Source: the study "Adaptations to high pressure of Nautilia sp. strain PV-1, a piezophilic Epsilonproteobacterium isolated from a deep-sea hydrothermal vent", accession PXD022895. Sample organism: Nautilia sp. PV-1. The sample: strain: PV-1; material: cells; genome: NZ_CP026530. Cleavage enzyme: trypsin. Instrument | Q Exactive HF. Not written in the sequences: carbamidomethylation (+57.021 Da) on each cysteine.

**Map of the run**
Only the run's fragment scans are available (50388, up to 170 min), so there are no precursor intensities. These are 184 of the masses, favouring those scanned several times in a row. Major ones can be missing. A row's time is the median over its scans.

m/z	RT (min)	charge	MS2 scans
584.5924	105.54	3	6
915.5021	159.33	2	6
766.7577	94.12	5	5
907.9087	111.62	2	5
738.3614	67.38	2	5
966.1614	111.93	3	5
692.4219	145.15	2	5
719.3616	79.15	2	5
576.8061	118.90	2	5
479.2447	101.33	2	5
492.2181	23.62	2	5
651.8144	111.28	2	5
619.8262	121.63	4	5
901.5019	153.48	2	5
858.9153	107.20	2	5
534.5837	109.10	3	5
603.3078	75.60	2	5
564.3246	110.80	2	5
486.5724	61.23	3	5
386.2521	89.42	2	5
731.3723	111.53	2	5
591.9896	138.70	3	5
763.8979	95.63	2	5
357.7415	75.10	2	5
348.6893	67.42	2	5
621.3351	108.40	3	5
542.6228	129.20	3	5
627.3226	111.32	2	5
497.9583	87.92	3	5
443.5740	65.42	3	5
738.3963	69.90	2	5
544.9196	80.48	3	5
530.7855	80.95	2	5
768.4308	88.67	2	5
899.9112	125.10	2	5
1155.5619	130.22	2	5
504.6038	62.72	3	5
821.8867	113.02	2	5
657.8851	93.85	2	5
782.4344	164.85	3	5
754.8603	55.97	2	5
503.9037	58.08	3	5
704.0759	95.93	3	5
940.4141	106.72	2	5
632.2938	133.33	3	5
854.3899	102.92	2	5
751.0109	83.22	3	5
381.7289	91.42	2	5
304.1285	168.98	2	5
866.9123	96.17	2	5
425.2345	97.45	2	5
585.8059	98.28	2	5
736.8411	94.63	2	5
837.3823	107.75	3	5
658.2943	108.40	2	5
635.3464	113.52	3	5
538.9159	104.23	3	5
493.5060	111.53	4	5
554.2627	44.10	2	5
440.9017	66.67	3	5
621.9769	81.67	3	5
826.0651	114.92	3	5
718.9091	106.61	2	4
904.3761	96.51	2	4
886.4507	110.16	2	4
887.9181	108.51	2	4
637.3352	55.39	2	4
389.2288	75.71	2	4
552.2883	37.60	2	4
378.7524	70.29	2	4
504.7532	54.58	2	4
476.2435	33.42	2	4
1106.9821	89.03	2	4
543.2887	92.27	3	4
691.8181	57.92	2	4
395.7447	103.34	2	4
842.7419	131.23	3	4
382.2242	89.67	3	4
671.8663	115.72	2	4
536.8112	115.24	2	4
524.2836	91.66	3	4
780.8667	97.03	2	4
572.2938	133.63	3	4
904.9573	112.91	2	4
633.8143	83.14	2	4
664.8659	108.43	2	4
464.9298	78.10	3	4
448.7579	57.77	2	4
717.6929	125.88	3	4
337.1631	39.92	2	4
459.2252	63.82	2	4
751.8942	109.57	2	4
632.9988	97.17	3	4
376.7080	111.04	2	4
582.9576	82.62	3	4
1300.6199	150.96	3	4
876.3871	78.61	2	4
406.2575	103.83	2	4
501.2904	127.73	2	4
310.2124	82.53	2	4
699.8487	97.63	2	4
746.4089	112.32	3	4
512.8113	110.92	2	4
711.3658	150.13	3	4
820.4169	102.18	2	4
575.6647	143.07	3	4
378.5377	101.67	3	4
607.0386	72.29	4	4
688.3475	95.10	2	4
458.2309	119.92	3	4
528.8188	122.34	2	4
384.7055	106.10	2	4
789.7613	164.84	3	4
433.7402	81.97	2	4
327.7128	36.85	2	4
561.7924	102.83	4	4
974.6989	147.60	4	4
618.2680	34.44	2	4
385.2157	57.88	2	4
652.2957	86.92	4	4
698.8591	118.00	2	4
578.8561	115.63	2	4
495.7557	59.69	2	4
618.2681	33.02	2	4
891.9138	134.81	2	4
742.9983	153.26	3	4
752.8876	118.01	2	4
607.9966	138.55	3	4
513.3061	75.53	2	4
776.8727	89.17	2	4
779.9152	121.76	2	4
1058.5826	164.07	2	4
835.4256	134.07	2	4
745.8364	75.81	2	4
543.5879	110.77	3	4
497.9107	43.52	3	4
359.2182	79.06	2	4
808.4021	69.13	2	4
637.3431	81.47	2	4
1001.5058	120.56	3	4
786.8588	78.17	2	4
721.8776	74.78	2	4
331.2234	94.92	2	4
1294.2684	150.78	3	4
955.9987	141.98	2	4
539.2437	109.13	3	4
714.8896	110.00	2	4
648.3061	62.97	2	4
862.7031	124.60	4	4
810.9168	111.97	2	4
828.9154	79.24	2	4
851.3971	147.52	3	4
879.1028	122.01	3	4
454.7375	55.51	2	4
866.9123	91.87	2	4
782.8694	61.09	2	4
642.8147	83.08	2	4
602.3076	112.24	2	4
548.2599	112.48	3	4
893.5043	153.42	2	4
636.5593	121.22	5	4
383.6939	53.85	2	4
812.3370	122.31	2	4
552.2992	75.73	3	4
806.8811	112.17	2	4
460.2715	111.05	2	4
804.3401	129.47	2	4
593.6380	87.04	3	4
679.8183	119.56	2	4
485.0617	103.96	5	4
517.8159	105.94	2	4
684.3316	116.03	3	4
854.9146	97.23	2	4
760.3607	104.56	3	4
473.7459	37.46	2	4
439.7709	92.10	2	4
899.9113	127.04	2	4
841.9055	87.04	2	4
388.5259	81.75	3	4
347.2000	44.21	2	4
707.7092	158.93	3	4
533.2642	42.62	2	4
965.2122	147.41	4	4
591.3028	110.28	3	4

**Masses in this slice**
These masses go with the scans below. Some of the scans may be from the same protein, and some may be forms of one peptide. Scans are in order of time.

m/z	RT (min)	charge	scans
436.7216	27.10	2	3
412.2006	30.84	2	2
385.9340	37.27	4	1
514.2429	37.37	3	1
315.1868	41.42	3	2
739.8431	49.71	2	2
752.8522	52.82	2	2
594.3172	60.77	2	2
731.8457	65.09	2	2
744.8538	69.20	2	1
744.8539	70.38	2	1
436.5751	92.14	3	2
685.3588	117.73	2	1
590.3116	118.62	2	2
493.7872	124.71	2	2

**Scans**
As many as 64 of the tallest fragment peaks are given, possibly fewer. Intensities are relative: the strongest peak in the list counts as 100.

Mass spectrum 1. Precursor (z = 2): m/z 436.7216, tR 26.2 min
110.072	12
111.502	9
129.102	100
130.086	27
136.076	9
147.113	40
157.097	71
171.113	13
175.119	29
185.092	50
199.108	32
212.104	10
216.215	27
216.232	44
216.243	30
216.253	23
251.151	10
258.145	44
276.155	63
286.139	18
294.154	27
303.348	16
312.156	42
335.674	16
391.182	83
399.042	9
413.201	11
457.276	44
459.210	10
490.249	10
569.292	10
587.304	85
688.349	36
Putative IDs:
* SPTPVDEK (confidence 0.99)
Source protein: D-3-phosphoglycerate dehydrogenase (serA, B9L9K8, Nautilia profundicola)
Peak labels:
y1-H2O 129.102
y1-NH3 130.086
y1 147.113
a2 157.097
int(PT-CO) 171.113
b2 185.092
int(PT) 199.108
a3 258.145
y2 276.155
b3 286.139
y5^2 294.154
int(PVD) 312.156
y6-H2O^2 335.674
y3 391.182
int(TPVD) 413.201
y4 490.249
y5-H2O 569.292
y5 587.304
y6 688.349

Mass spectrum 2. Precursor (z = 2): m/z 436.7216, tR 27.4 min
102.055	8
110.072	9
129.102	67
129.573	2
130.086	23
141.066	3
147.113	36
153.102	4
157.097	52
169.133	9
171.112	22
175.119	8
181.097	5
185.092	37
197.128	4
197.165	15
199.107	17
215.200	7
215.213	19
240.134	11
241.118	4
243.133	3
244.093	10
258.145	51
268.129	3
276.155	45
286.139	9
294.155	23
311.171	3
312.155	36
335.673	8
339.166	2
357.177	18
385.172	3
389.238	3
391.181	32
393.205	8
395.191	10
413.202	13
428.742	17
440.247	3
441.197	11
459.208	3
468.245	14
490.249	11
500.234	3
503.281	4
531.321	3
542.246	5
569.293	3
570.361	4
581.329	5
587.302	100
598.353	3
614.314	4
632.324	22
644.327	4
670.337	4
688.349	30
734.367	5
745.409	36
The same precursor as scan 1. Recurring here: scan 1's b3, y1, y2, y3, y4, y5, y5^2 and y6.
Putative IDs:
* SPTPVDEK (confidence 0.99)
Source protein: D-3-phosphoglycerate dehydrogenase (serA, B9L9K8, Nautilia profundicola)
Peak labels:
imm. E 102.055
y1-H2O 129.102
y1-NH3 130.086
y1 147.113
a2 157.097
int(PV-CO) 169.133
int(PT-CO) 171.112
int(PT-H2O) 181.097
b2 185.092
int(PV) 197.128
int(PT) 199.107
a3 258.145
b3-H2O 268.129
y2 276.155
b3 286.139
y5^2 294.155
int(PVD) 312.155
y6-H2O^2 335.673
y3 391.181
y7^2 393.205
int(TPVD) 413.202
int(PVDE) 441.197
y4 490.249
y5-H2O 569.293
y5 587.302
y6-H2O 670.337
y6 688.349

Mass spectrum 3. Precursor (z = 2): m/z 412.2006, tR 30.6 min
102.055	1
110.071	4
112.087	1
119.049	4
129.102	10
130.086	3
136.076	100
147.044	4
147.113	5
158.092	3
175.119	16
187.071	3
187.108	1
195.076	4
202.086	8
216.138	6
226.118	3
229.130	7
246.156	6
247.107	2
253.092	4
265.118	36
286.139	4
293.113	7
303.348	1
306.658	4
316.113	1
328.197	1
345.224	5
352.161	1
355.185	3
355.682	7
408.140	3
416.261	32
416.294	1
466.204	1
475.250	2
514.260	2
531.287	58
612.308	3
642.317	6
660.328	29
Putative IDs:
* YEDAVAR (confidence 0.99)
Source protein: 3-oxoacyl-[acyl-carrier-protein] synthase 2 (NAMH_0294, B9L7V9, Nautilia profundicola)
Peak labels:
imm. E 102.055
imm. R-NH3 112.087
imm. Y 136.076
y1-NH3 158.092
y1 175.119
int(DA) 187.071
y2-NH3 229.130
y2 246.156
a2 265.118
int(DAV) 286.139
b2 293.113
int(EDA) 316.113
y3-NH3 328.197
y3 345.224
b3 408.140
y4 416.261
y5-NH3 514.260
y5 531.287
y6-H2O 642.317
y6 660.328

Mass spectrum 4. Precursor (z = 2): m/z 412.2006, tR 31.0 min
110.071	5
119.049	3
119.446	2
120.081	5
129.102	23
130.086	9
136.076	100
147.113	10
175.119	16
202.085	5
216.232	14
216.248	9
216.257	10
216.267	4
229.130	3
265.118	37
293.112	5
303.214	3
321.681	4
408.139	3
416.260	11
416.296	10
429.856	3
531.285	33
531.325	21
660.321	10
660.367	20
Same precursor as scan 3 and at about the same time. Recurring here: that scan's b2, b3, y1, y4, y5 and y6.
Putative IDs:
* YEDAVAR (confidence 0.95)
Source protein: 3-oxoacyl-[acyl-carrier-protein] synthase 2 (NAMH_0294, B9L7V9, Nautilia profundicola)
Peak labels:
imm. Y 136.076
y1 175.119
y2-NH3 229.130
a2 265.118
b2 293.112
b3 408.139
y4 416.260
y5 531.285
y6 660.321

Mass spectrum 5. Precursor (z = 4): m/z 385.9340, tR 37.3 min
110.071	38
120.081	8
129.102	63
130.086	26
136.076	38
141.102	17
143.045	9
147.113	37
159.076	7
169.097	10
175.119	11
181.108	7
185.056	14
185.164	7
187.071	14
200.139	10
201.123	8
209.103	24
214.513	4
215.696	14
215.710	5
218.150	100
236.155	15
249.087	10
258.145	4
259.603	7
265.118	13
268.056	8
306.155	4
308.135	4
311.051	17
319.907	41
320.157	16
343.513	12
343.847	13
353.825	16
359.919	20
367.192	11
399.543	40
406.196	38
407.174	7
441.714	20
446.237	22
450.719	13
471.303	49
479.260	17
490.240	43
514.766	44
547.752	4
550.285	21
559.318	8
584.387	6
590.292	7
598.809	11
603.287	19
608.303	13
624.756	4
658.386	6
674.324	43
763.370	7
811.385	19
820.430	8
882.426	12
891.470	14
Putative IDs:
* NDDPAHASRPFDAK (confidence 0.98)
Source protein: 3-oxoacyl-[acyl-carrier-protein] synthase 2 (NAMH_0294, B9L7V9, Nautilia profundicola)
Peak labels:
imm. H 110.071
imm. F 120.081
y1-H2O 129.102
y1-NH3 130.086
y1 147.113
y2-H2O 200.139
y2-NH3 201.123
y2 218.150
int(PAH) 306.155
y9^3 343.513
y9^3 iso1 343.847
y10^3 367.192
y11^3 399.543
y8^2 446.237
y9^2 514.766
y10^2 550.285
y11-NH3^2 590.292
y11^2 598.809
y7 820.430
y8 891.470

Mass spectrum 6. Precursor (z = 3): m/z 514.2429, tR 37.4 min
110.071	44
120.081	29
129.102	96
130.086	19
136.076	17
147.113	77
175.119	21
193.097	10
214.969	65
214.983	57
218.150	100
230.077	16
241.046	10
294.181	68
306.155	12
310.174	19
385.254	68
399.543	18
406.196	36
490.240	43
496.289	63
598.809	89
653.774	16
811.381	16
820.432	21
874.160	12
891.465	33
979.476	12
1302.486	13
Same neutral mass as scan 5, in a different charge state and at about the same time. Recurring here: scan 5's y1, y2, y7, y8, y11^2 and y11^3.
Putative IDs:
* NDDPAHASRPFDAK (confidence 0.90)
Source protein: 3-oxoacyl-[acyl-carrier-protein] synthase 2 (NAMH_0294, B9L7V9, Nautilia profundicola)
Peak labels:
imm. H 110.071
imm. F 120.081
y1-H2O 129.102
y1-NH3 130.086
y1 147.113
y2 218.150
b2 230.077
int(PAH) 306.155
y11^3 399.543
y11^2 598.809
b12-NH3^2 653.774
y7 820.432
y8 891.465

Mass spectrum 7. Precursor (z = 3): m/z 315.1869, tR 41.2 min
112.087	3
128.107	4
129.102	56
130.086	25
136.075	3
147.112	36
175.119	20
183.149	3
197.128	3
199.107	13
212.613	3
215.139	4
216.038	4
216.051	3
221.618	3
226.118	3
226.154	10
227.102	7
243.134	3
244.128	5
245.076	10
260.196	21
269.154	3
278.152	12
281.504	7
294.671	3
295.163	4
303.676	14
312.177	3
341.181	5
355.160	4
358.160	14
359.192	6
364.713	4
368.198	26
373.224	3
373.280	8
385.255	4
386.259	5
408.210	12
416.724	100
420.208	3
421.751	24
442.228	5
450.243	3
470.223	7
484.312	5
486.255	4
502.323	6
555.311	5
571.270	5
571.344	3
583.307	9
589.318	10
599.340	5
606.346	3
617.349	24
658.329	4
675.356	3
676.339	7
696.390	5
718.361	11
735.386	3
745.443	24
Putative IDs:
* TPKDELLK (confidence 0.99)
Source protein: D-3-phosphoglycerate dehydrogenase (serA, B9L9K8, Nautilia profundicola)
Peak labels:
y1-H2O 129.102
y1-NH3 130.086
y1 147.112
b2 199.107
b4-H2O^2 212.613
b4^2 221.618
y2 260.196
y7^3 281.504
int(PKD) 341.181
int(DEL) 358.160
y6-NH3^2 364.713
y6^2 373.224
y3 373.280
y7^2 421.751
b4 442.228
int(PKDE) 470.223
y4-H2O 484.312
int(KDEL) 486.255
y4 502.323
b5 571.270
int(PKDEL) 583.307
y5-H2O 599.340
y5 617.349
int(PKDELL) 696.390
y6 745.443

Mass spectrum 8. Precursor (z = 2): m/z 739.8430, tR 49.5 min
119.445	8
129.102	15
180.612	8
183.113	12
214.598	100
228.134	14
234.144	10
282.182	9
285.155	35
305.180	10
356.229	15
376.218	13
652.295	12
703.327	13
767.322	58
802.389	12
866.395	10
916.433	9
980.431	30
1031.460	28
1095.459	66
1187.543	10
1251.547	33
Putative IDs:
* AGVGVDNVDM(+15.99)EAASK (confidence 0.99)
Source protein: D-3-phosphoglycerate dehydrogenase (serA, B9L9K8, Nautilia profundicola)
Peak labels:
y1-H2O 129.102
b3 228.134
y2 234.144
b4 285.155
y3 305.180
y4 376.218
y6 652.295
y7-CH4SO 703.327
y7 767.322
y8-CH4SO 802.389
y8 866.395
y9-CH4SO 916.433
y9 980.431
y10-CH4SO 1031.460
y10 1095.459
y12-CH4SO 1187.543
y12 1251.547

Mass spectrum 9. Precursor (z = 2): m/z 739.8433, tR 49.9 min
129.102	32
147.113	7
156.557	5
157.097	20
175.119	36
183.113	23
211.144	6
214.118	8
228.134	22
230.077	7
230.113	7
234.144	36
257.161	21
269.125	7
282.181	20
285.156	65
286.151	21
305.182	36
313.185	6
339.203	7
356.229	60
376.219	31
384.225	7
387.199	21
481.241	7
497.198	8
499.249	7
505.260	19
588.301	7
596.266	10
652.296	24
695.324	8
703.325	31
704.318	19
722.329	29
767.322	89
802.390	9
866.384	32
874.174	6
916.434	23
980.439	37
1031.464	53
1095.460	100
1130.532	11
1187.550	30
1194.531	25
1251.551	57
The same precursor as scan 8 and at about the same time. Shared peaks include scan 8's y3, y4, y6, y7, y8, y9, y10 and y12.
Putative IDs:
* AGVGVDNVDM(+15.99)EAASK (confidence 0.99)
Source protein: D-3-phosphoglycerate dehydrogenase (serA, B9L9K8, Nautilia profundicola)
Peak labels:
y1-H2O 129.102
y1 147.113
int(GV) 157.097
int(NV) 214.118
b3 228.134
int(DN) 230.077
int(AAS) 230.113
y2 234.144
a4 257.161
b4 285.156
y3 305.182
int(GVGV) 313.185
a5 356.229
y4 376.219
b5 384.225
b6-H2O 481.241
b6 499.249
y5 505.260
y6-CH4SO 588.301
b7-NH3 596.266
y6 652.296
y7-CH4SO 703.325
y14^2 704.318
y7 767.322
y8-CH4SO 802.390
y8 866.384
y9-CH4SO 916.434
y9 980.439
y10-CH4SO 1031.464
y10 1095.460
y11-CH4SO 1130.532
y12-CH4SO 1187.550
y11 1194.531
y12 1251.551

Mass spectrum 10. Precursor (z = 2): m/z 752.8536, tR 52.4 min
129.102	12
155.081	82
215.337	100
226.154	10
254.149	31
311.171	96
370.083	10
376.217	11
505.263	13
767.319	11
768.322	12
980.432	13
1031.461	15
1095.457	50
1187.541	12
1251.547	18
Relative to scan 9, the neutral mass is about 26.02 Da heavier. Recurring here: scan 9's y4, y5, y7, y9, y10 and y12. Shifted by that mass: that scan's b3 to 254.149, b4 to 311.171.
Putative IDs:
* (+26.02)-AGVGVDNVDM(+15.99)EAASK (confidence 0.90)
Source protein: D-3-phosphoglycerate dehydrogenase (serA, B9L9K8, Nautilia profundicola)
Peak labels:
y1-H2O 129.102
b2 155.081
a3 226.154
b3 254.149
b4 311.171
y4 376.217
y5 505.263
y7 767.319
y9 980.432
y10-CH4SO 1031.461
y10 1095.457
y12-CH4SO 1187.541
y12 1251.547

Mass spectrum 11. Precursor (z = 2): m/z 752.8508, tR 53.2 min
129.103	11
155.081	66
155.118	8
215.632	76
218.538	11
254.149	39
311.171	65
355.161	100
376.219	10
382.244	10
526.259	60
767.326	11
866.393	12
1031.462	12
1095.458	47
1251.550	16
Same precursor as scan 10. Recurring here: scan 10's b2, b3, b4, y4, y7, y10 and y12.
Putative IDs:
* (+26.02)-AGVGVDNVDM(+15.99)EAASK (confidence 0.90)
Source protein: D-3-phosphoglycerate dehydrogenase (serA, B9L9K8, Nautilia profundicola)
Peak labels:
y1-H2O 129.103
b2 155.081
b3 254.149
b4 311.171
y4 376.219
y7 767.326
y8 866.393
y10-CH4SO 1031.462
y10 1095.458
y12 1251.550

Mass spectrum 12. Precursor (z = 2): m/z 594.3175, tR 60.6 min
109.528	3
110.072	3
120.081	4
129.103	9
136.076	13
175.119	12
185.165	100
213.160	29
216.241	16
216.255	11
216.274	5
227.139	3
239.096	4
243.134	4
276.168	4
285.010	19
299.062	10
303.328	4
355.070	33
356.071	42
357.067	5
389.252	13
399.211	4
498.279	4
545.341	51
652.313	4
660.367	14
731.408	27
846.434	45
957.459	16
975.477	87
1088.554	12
Putative IDs:
* VIEDADGVITR (confidence 0.99)
Source protein: D-3-phosphoglycerate dehydrogenase (serA, B9L9K8, Nautilia profundicola)
Peak labels:
y1 175.119
a2 185.165
b2 213.160
int(IE) 243.134
y2 276.168
y3 389.252
y5 545.341
y6 660.367
y7 731.408
y8 846.434
y9-H2O 957.459
y9 975.477
y10 1088.554

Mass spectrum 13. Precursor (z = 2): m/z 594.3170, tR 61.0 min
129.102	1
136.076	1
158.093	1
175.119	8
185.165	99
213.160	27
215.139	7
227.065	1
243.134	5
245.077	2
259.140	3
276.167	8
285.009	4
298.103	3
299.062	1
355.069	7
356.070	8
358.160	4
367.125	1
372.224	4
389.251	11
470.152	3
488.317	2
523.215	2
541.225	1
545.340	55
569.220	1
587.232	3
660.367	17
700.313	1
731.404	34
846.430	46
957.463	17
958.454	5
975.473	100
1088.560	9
Same precursor as scan 12 and at about the same time. Recurring here: scan 12's y2, y3, y5, y6, y7, y8, y9 and y10.
Putative IDs:
* VIEDADGVITR (confidence 0.99)
Source protein: D-3-phosphoglycerate dehydrogenase (serA, B9L9K8, Nautilia profundicola)
Peak labels:
y1-NH3 158.093
y1 175.119
a2 185.165
b2 213.160
int(IT) 215.139
int(ED-H2O) 227.065
int(IE) 243.134
int(ED) 245.077
y2-NH3 259.140
y2 276.167
int(IED) 358.160
y3-NH3 372.224
y3 389.251
y4 488.317
y5 545.340
y6 660.367
b7 700.313
y7 731.404
y8 846.430
y9-H2O 957.463
y9-NH3 958.454
y9 975.473
y10 1088.560

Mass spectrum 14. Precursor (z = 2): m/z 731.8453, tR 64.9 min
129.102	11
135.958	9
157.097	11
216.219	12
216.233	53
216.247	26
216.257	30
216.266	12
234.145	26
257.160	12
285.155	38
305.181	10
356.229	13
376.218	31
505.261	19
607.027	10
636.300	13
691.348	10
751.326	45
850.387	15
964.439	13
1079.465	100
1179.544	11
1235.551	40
Compared with scan 8, the neutral mass is about 16.00 Da lighter. The peaks in common include scan 8's b4, y2, y3 and y4. Moved by the same mass: that scan's y6 to 636.300, y7 to 751.326, y8 to 850.387, y9 to 964.439, y10 to 1079.465.
Putative IDs:
* AGVGVDNVDMEAASK (confidence 0.99)
Source protein: D-3-phosphoglycerate dehydrogenase (serA, B9L9K8, Nautilia profundicola)
Peak labels:
y1-H2O 129.102
int(GV) 157.097
y2 234.145
a4 257.160
b4 285.155
y3 305.181
y4 376.218
y5 505.261
y6 636.300
y7 751.326
y8 850.387
y9 964.439
y10 1079.465
y12 1235.551

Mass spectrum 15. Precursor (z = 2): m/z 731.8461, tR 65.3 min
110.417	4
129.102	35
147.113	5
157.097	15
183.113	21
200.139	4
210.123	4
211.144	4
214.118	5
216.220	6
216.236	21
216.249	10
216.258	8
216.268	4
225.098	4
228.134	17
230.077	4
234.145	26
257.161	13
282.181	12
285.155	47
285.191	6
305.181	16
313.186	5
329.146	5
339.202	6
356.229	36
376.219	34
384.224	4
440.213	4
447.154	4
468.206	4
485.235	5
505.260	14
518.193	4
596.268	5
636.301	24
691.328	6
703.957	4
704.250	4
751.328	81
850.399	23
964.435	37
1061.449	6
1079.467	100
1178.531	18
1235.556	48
The same precursor as scan 14 and at about the same time. Recurring here: that scan's y4, y5, y6, y7, y8, y9, y10 and y12.
Putative IDs:
* AGVGVDNVDMEAASK (confidence 0.99)
Source protein: D-3-phosphoglycerate dehydrogenase (serA, B9L9K8, Nautilia profundicola)
Peak labels:
y1-H2O 129.102
y1 147.113
int(GV) 157.097
a3 200.139
b3-H2O 210.123
int(NV) 214.118
b3 228.134
int(DN) 230.077
y2 234.145
a4 257.161
b4 285.155
y3 305.181
int(GVGV) 313.186
int(VDN) 329.146
a5 356.229
y4 376.219
b5 384.224
int(DMEA) 447.154
y5 505.260
b7-NH3 596.268
y6 636.301
y7 751.328
y8 850.399
y9 964.435
y10-H2O 1061.449
y10 1079.467
y11 1178.531
y12 1235.556

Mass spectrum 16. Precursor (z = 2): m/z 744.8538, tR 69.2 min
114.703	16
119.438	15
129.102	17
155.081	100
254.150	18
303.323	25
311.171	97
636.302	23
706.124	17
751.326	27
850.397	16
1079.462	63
Relative to scan 11, the neutral mass is about 15.99 Da lighter. Recurring here: that scan's b2, b3 and b4. Moved by the same mass: that scan's y7 to 751.326, y8 to 850.397, y10 to 1079.462.
Putative IDs:
* (+26.02)-AGVGVDNVDMEAASK (confidence 0.90)
Source protein: D-3-phosphoglycerate dehydrogenase (serA, B9L9K8, Nautilia profundicola)
Peak labels:
y1-H2O 129.102
b2 155.081
b3 254.150
b4 311.171
y6 636.302
y7 751.326
y8 850.397
y10 1079.462

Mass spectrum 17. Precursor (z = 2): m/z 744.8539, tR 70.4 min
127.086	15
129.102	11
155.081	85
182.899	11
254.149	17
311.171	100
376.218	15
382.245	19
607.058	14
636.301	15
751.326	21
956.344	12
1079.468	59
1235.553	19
The same precursor as scan 16. Recurring here: that scan's b2, b3, b4, y6, y7 and y10.
Putative IDs:
* (+26.02)-AGVGVDNVDMEAASK (confidence 0.90)
Source protein: D-3-phosphoglycerate dehydrogenase (serA, B9L9K8, Nautilia profundicola)
Peak labels:
a2 127.086
y1-H2O 129.102
b2 155.081
b3 254.149
b4 311.171
y4 376.218
y6 636.301
y7 751.326
y10 1079.468
y12 1235.553

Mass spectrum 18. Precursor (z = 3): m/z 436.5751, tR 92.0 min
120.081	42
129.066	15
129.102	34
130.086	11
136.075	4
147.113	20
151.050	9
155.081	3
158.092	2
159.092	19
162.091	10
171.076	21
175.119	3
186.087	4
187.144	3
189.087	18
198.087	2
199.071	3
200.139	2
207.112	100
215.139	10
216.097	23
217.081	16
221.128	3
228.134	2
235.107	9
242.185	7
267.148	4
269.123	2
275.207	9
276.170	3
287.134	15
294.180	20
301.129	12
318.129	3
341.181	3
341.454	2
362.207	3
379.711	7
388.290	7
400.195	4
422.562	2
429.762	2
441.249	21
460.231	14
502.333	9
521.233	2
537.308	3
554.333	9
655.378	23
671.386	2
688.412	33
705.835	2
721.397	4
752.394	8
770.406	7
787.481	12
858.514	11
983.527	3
Putative IDs:
* SFTNAVWNLKK (confidence 0.99)
Source protein: D-3-phosphoglycerate dehydrogenase (serA, B9L9K8, Nautilia profundicola)
Peak labels:
imm. F 120.081
y1-H2O 129.102
y1-NH3 130.086
y1 147.113
int(NA-CO) 158.092
imm. W 159.092
int(NA) 186.087
int(TN-H2O) 198.087
int(NL-CO) 200.139
a2 207.112
int(TN) 216.097
int(NL) 228.134
b2 235.107
int(LK) 242.185
int(TNA-H2O) 269.123
y2 275.207
int(TNA) 287.134
int(WN) 301.129
y3 388.290
int(VWN) 400.195
y7^2 429.762
y4 502.333
b5 521.233
y9^2 537.308
y5-NH3 671.386
y5 688.412
y6 787.481
y7 858.514

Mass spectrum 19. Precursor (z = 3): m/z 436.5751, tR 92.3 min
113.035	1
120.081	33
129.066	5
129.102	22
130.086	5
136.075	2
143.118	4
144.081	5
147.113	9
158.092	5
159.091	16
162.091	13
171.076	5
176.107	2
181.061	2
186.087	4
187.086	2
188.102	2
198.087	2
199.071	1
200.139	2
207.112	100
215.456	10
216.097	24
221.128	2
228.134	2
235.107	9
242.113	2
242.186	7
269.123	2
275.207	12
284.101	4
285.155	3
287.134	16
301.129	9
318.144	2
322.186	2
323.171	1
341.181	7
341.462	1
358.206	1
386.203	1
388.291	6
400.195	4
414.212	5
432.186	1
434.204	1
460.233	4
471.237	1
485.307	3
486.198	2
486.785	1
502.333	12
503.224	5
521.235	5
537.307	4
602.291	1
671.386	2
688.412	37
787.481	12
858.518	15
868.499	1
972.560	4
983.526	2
The same precursor as scan 18 and at about the same time. The peaks in common include that scan's y1, y2, y3, y4, y5, y6, y7 and y9^2.
Putative IDs:
* SFTNAVWNLKK (confidence 0.99)
Source protein: D-3-phosphoglycerate dehydrogenase (serA, B9L9K8, Nautilia profundicola)
Peak labels:
imm. F 120.081
y1-H2O 129.102
y1-NH3 130.086
y1 147.113
int(NA-CO) 158.092
imm. W 159.091
int(NA) 186.087
int(TN-CO) 188.102
int(TN-H2O) 198.087
int(NL-CO) 200.139
a2 207.112
int(TN) 216.097
int(NL) 228.134
b2 235.107
int(LK) 242.186
int(TNA-H2O) 269.123
y2 275.207
int(NAV) 285.155
int(TNA) 287.134
int(WN) 301.129
b3-H2O 318.144
int(TNAV) 386.203
y3 388.291
int(VWN) 400.195
int(WNL) 414.212
b4-H2O 432.186
int(FTNA) 434.204
int(NAVW) 471.237
y4-NH3 485.307
y8^2 486.785
y4 502.333
b5-H2O 503.224
b5 521.235
y9^2 537.307
b6-H2O 602.291
y5-NH3 671.386
y5 688.412
y6 787.481
y7 858.518
y8 972.560

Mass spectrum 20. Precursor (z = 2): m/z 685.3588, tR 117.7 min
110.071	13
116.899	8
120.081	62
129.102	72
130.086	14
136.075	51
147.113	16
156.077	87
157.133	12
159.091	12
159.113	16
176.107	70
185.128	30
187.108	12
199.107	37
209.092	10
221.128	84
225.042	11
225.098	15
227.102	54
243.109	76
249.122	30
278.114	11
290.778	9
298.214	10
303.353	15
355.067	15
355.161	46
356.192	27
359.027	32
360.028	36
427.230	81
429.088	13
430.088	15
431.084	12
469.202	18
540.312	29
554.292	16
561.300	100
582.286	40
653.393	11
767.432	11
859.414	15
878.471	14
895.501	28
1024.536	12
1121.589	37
Putative IDs: no confident match

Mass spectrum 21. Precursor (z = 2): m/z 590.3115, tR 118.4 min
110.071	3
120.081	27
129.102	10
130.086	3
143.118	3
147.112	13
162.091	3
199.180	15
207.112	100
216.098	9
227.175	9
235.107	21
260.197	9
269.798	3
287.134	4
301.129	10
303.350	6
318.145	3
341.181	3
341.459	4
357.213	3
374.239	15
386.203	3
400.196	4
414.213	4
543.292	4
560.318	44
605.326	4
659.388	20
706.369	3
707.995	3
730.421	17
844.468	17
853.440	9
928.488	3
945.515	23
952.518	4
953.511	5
Relative to scan 18, the neutral mass is about 128.10 Da lighter. Shared peaks include that scan's b2 and y1. Shifted by that mass: scan 18's y3 to 260.197 (y2 here), y4 to 374.239 (y3 here), y5 to 560.318 (y4 here), y6 to 659.388 (y5 here), y7 to 730.421 (y6 here).
Putative IDs:
* SFTNAVWNLK (confidence 0.99)
Source protein: D-3-phosphoglycerate dehydrogenase (serA, B9L9K8, Nautilia profundicola)
Peak labels:
imm. F 120.081
y1-H2O 129.102
y1-NH3 130.086
y1 147.112
a2 207.112
int(TN) 216.098
b2 235.107
y2 260.197
int(TNA) 287.134
int(WN) 301.129
b3-H2O 318.145
y3-NH3 357.213
y3 374.239
int(TNAV) 386.203
int(VWN) 400.196
int(WNL) 414.213
y4-NH3 543.292
y4 560.318
y5 659.388
y6 730.421
y7 844.468
y8-NH3 928.488
y8 945.515

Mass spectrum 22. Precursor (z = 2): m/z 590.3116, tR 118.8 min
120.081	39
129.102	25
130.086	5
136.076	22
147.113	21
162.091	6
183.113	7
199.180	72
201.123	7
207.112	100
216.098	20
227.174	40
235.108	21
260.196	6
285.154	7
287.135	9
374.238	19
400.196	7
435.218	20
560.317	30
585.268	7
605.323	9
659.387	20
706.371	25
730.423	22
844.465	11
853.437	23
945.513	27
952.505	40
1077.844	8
The same precursor as scan 21 and at about the same time. Shared peaks include scan 21's y1, y2, y3, y4, y5, y6, y7 and y8.
Putative IDs:
* SFTNAVWNLK (confidence 0.99)
Source protein: D-3-phosphoglycerate dehydrogenase (serA, B9L9K8, Nautilia profundicola)
Peak labels:
imm. F 120.081
y1-H2O 129.102
y1-NH3 130.086
y1 147.113
a2 207.112
int(TN) 216.098
b2 235.108
y2 260.196
int(NAV) 285.154
int(TNA) 287.135
y3 374.238
int(VWN) 400.196
y4 560.317
y5 659.387
y6 730.423
y7 844.465
y8 945.513

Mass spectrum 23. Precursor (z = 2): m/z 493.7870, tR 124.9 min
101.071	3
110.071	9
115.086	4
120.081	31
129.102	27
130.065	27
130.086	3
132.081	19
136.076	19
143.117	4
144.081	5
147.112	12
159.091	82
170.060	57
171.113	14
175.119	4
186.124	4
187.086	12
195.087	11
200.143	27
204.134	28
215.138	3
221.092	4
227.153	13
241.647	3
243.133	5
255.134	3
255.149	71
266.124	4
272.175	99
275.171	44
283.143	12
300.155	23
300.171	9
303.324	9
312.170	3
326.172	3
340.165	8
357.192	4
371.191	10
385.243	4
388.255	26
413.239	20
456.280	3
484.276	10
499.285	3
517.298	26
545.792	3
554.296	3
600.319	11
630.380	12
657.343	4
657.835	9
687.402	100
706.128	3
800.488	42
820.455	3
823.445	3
Putative IDs:
* WLGIELAGK (confidence 0.99)
Source protein: D-3-phosphoglycerate dehydrogenase (serA, B9L9K8, Nautilia profundicola)
Peak labels:
y1-H2O 129.102
y1-NH3 130.086
int(LG-CO) 143.117
y1 147.112
imm. W 159.091
int(LG) 171.113
y2-H2O 186.124
y2 204.134
int(IE-CO) 215.138
int(IE) 243.133
a2 272.175
y3 275.171
int(GIE) 300.155
b2 300.171
b3 357.192
int(ELAG) 371.191
y4 388.255
int(LGIE) 413.239
y5-H2O 499.285
y5 517.298
y6 630.380
y7 687.402
y8 800.488

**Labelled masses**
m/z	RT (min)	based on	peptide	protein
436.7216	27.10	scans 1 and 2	SPTPVDEK	serA
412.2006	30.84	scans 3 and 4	YEDAVAR	3-oxoacyl-[acyl-carrier-protein] synthase 2 (B9L7V9)
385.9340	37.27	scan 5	NDDPAHASRPFDAK	3-oxoacyl-[acyl-carrier-protein] synthase 2 (B9L7V9)
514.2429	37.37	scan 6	NDDPAHASRPFDAK	3-oxoacyl-[acyl-carrier-protein] synthase 2 (B9L7V9)
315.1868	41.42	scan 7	TPKDELLK	serA
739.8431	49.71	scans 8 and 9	AGVGVDNVDM(+15.99)EAASK	serA
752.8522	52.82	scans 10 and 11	(+26.02)-AGVGVDNVDM(+15.99)EAASK	serA
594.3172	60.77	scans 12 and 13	VIEDADGVITR	serA
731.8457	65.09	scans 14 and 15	AGVGVDNVDMEAASK	serA
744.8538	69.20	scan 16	(+26.02)-AGVGVDNVDMEAASK	serA
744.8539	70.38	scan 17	(+26.02)-AGVGVDNVDMEAASK	serA
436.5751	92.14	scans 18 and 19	SFTNAVWNLKK	serA
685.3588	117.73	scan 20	no label	-
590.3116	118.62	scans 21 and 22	SFTNAVWNLK	serA
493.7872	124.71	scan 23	WLGIELAGK	serA

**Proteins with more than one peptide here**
- Scans 1, 2, 7, 8, 9, 10, 11, 12, 13, 14, 15, 16, 17, 18, 19, 21, 22 and 23: 7 peptides of D-3-phosphoglycerate dehydrogenase (serA, B9L9K8, Nautilia profundicola). These scans cover residues 31-57, 71-85, 115-125 and 134-142 of its 522 residues.
- Scans 3, 4, 5 and 6: 2 peptides of 3-oxoacyl-[acyl-carrier-protein] synthase 2 (NAMH_0294, B9L7V9, Nautilia profundicola). These scans cover residues 210-223 and 241-247 of its 406 residues.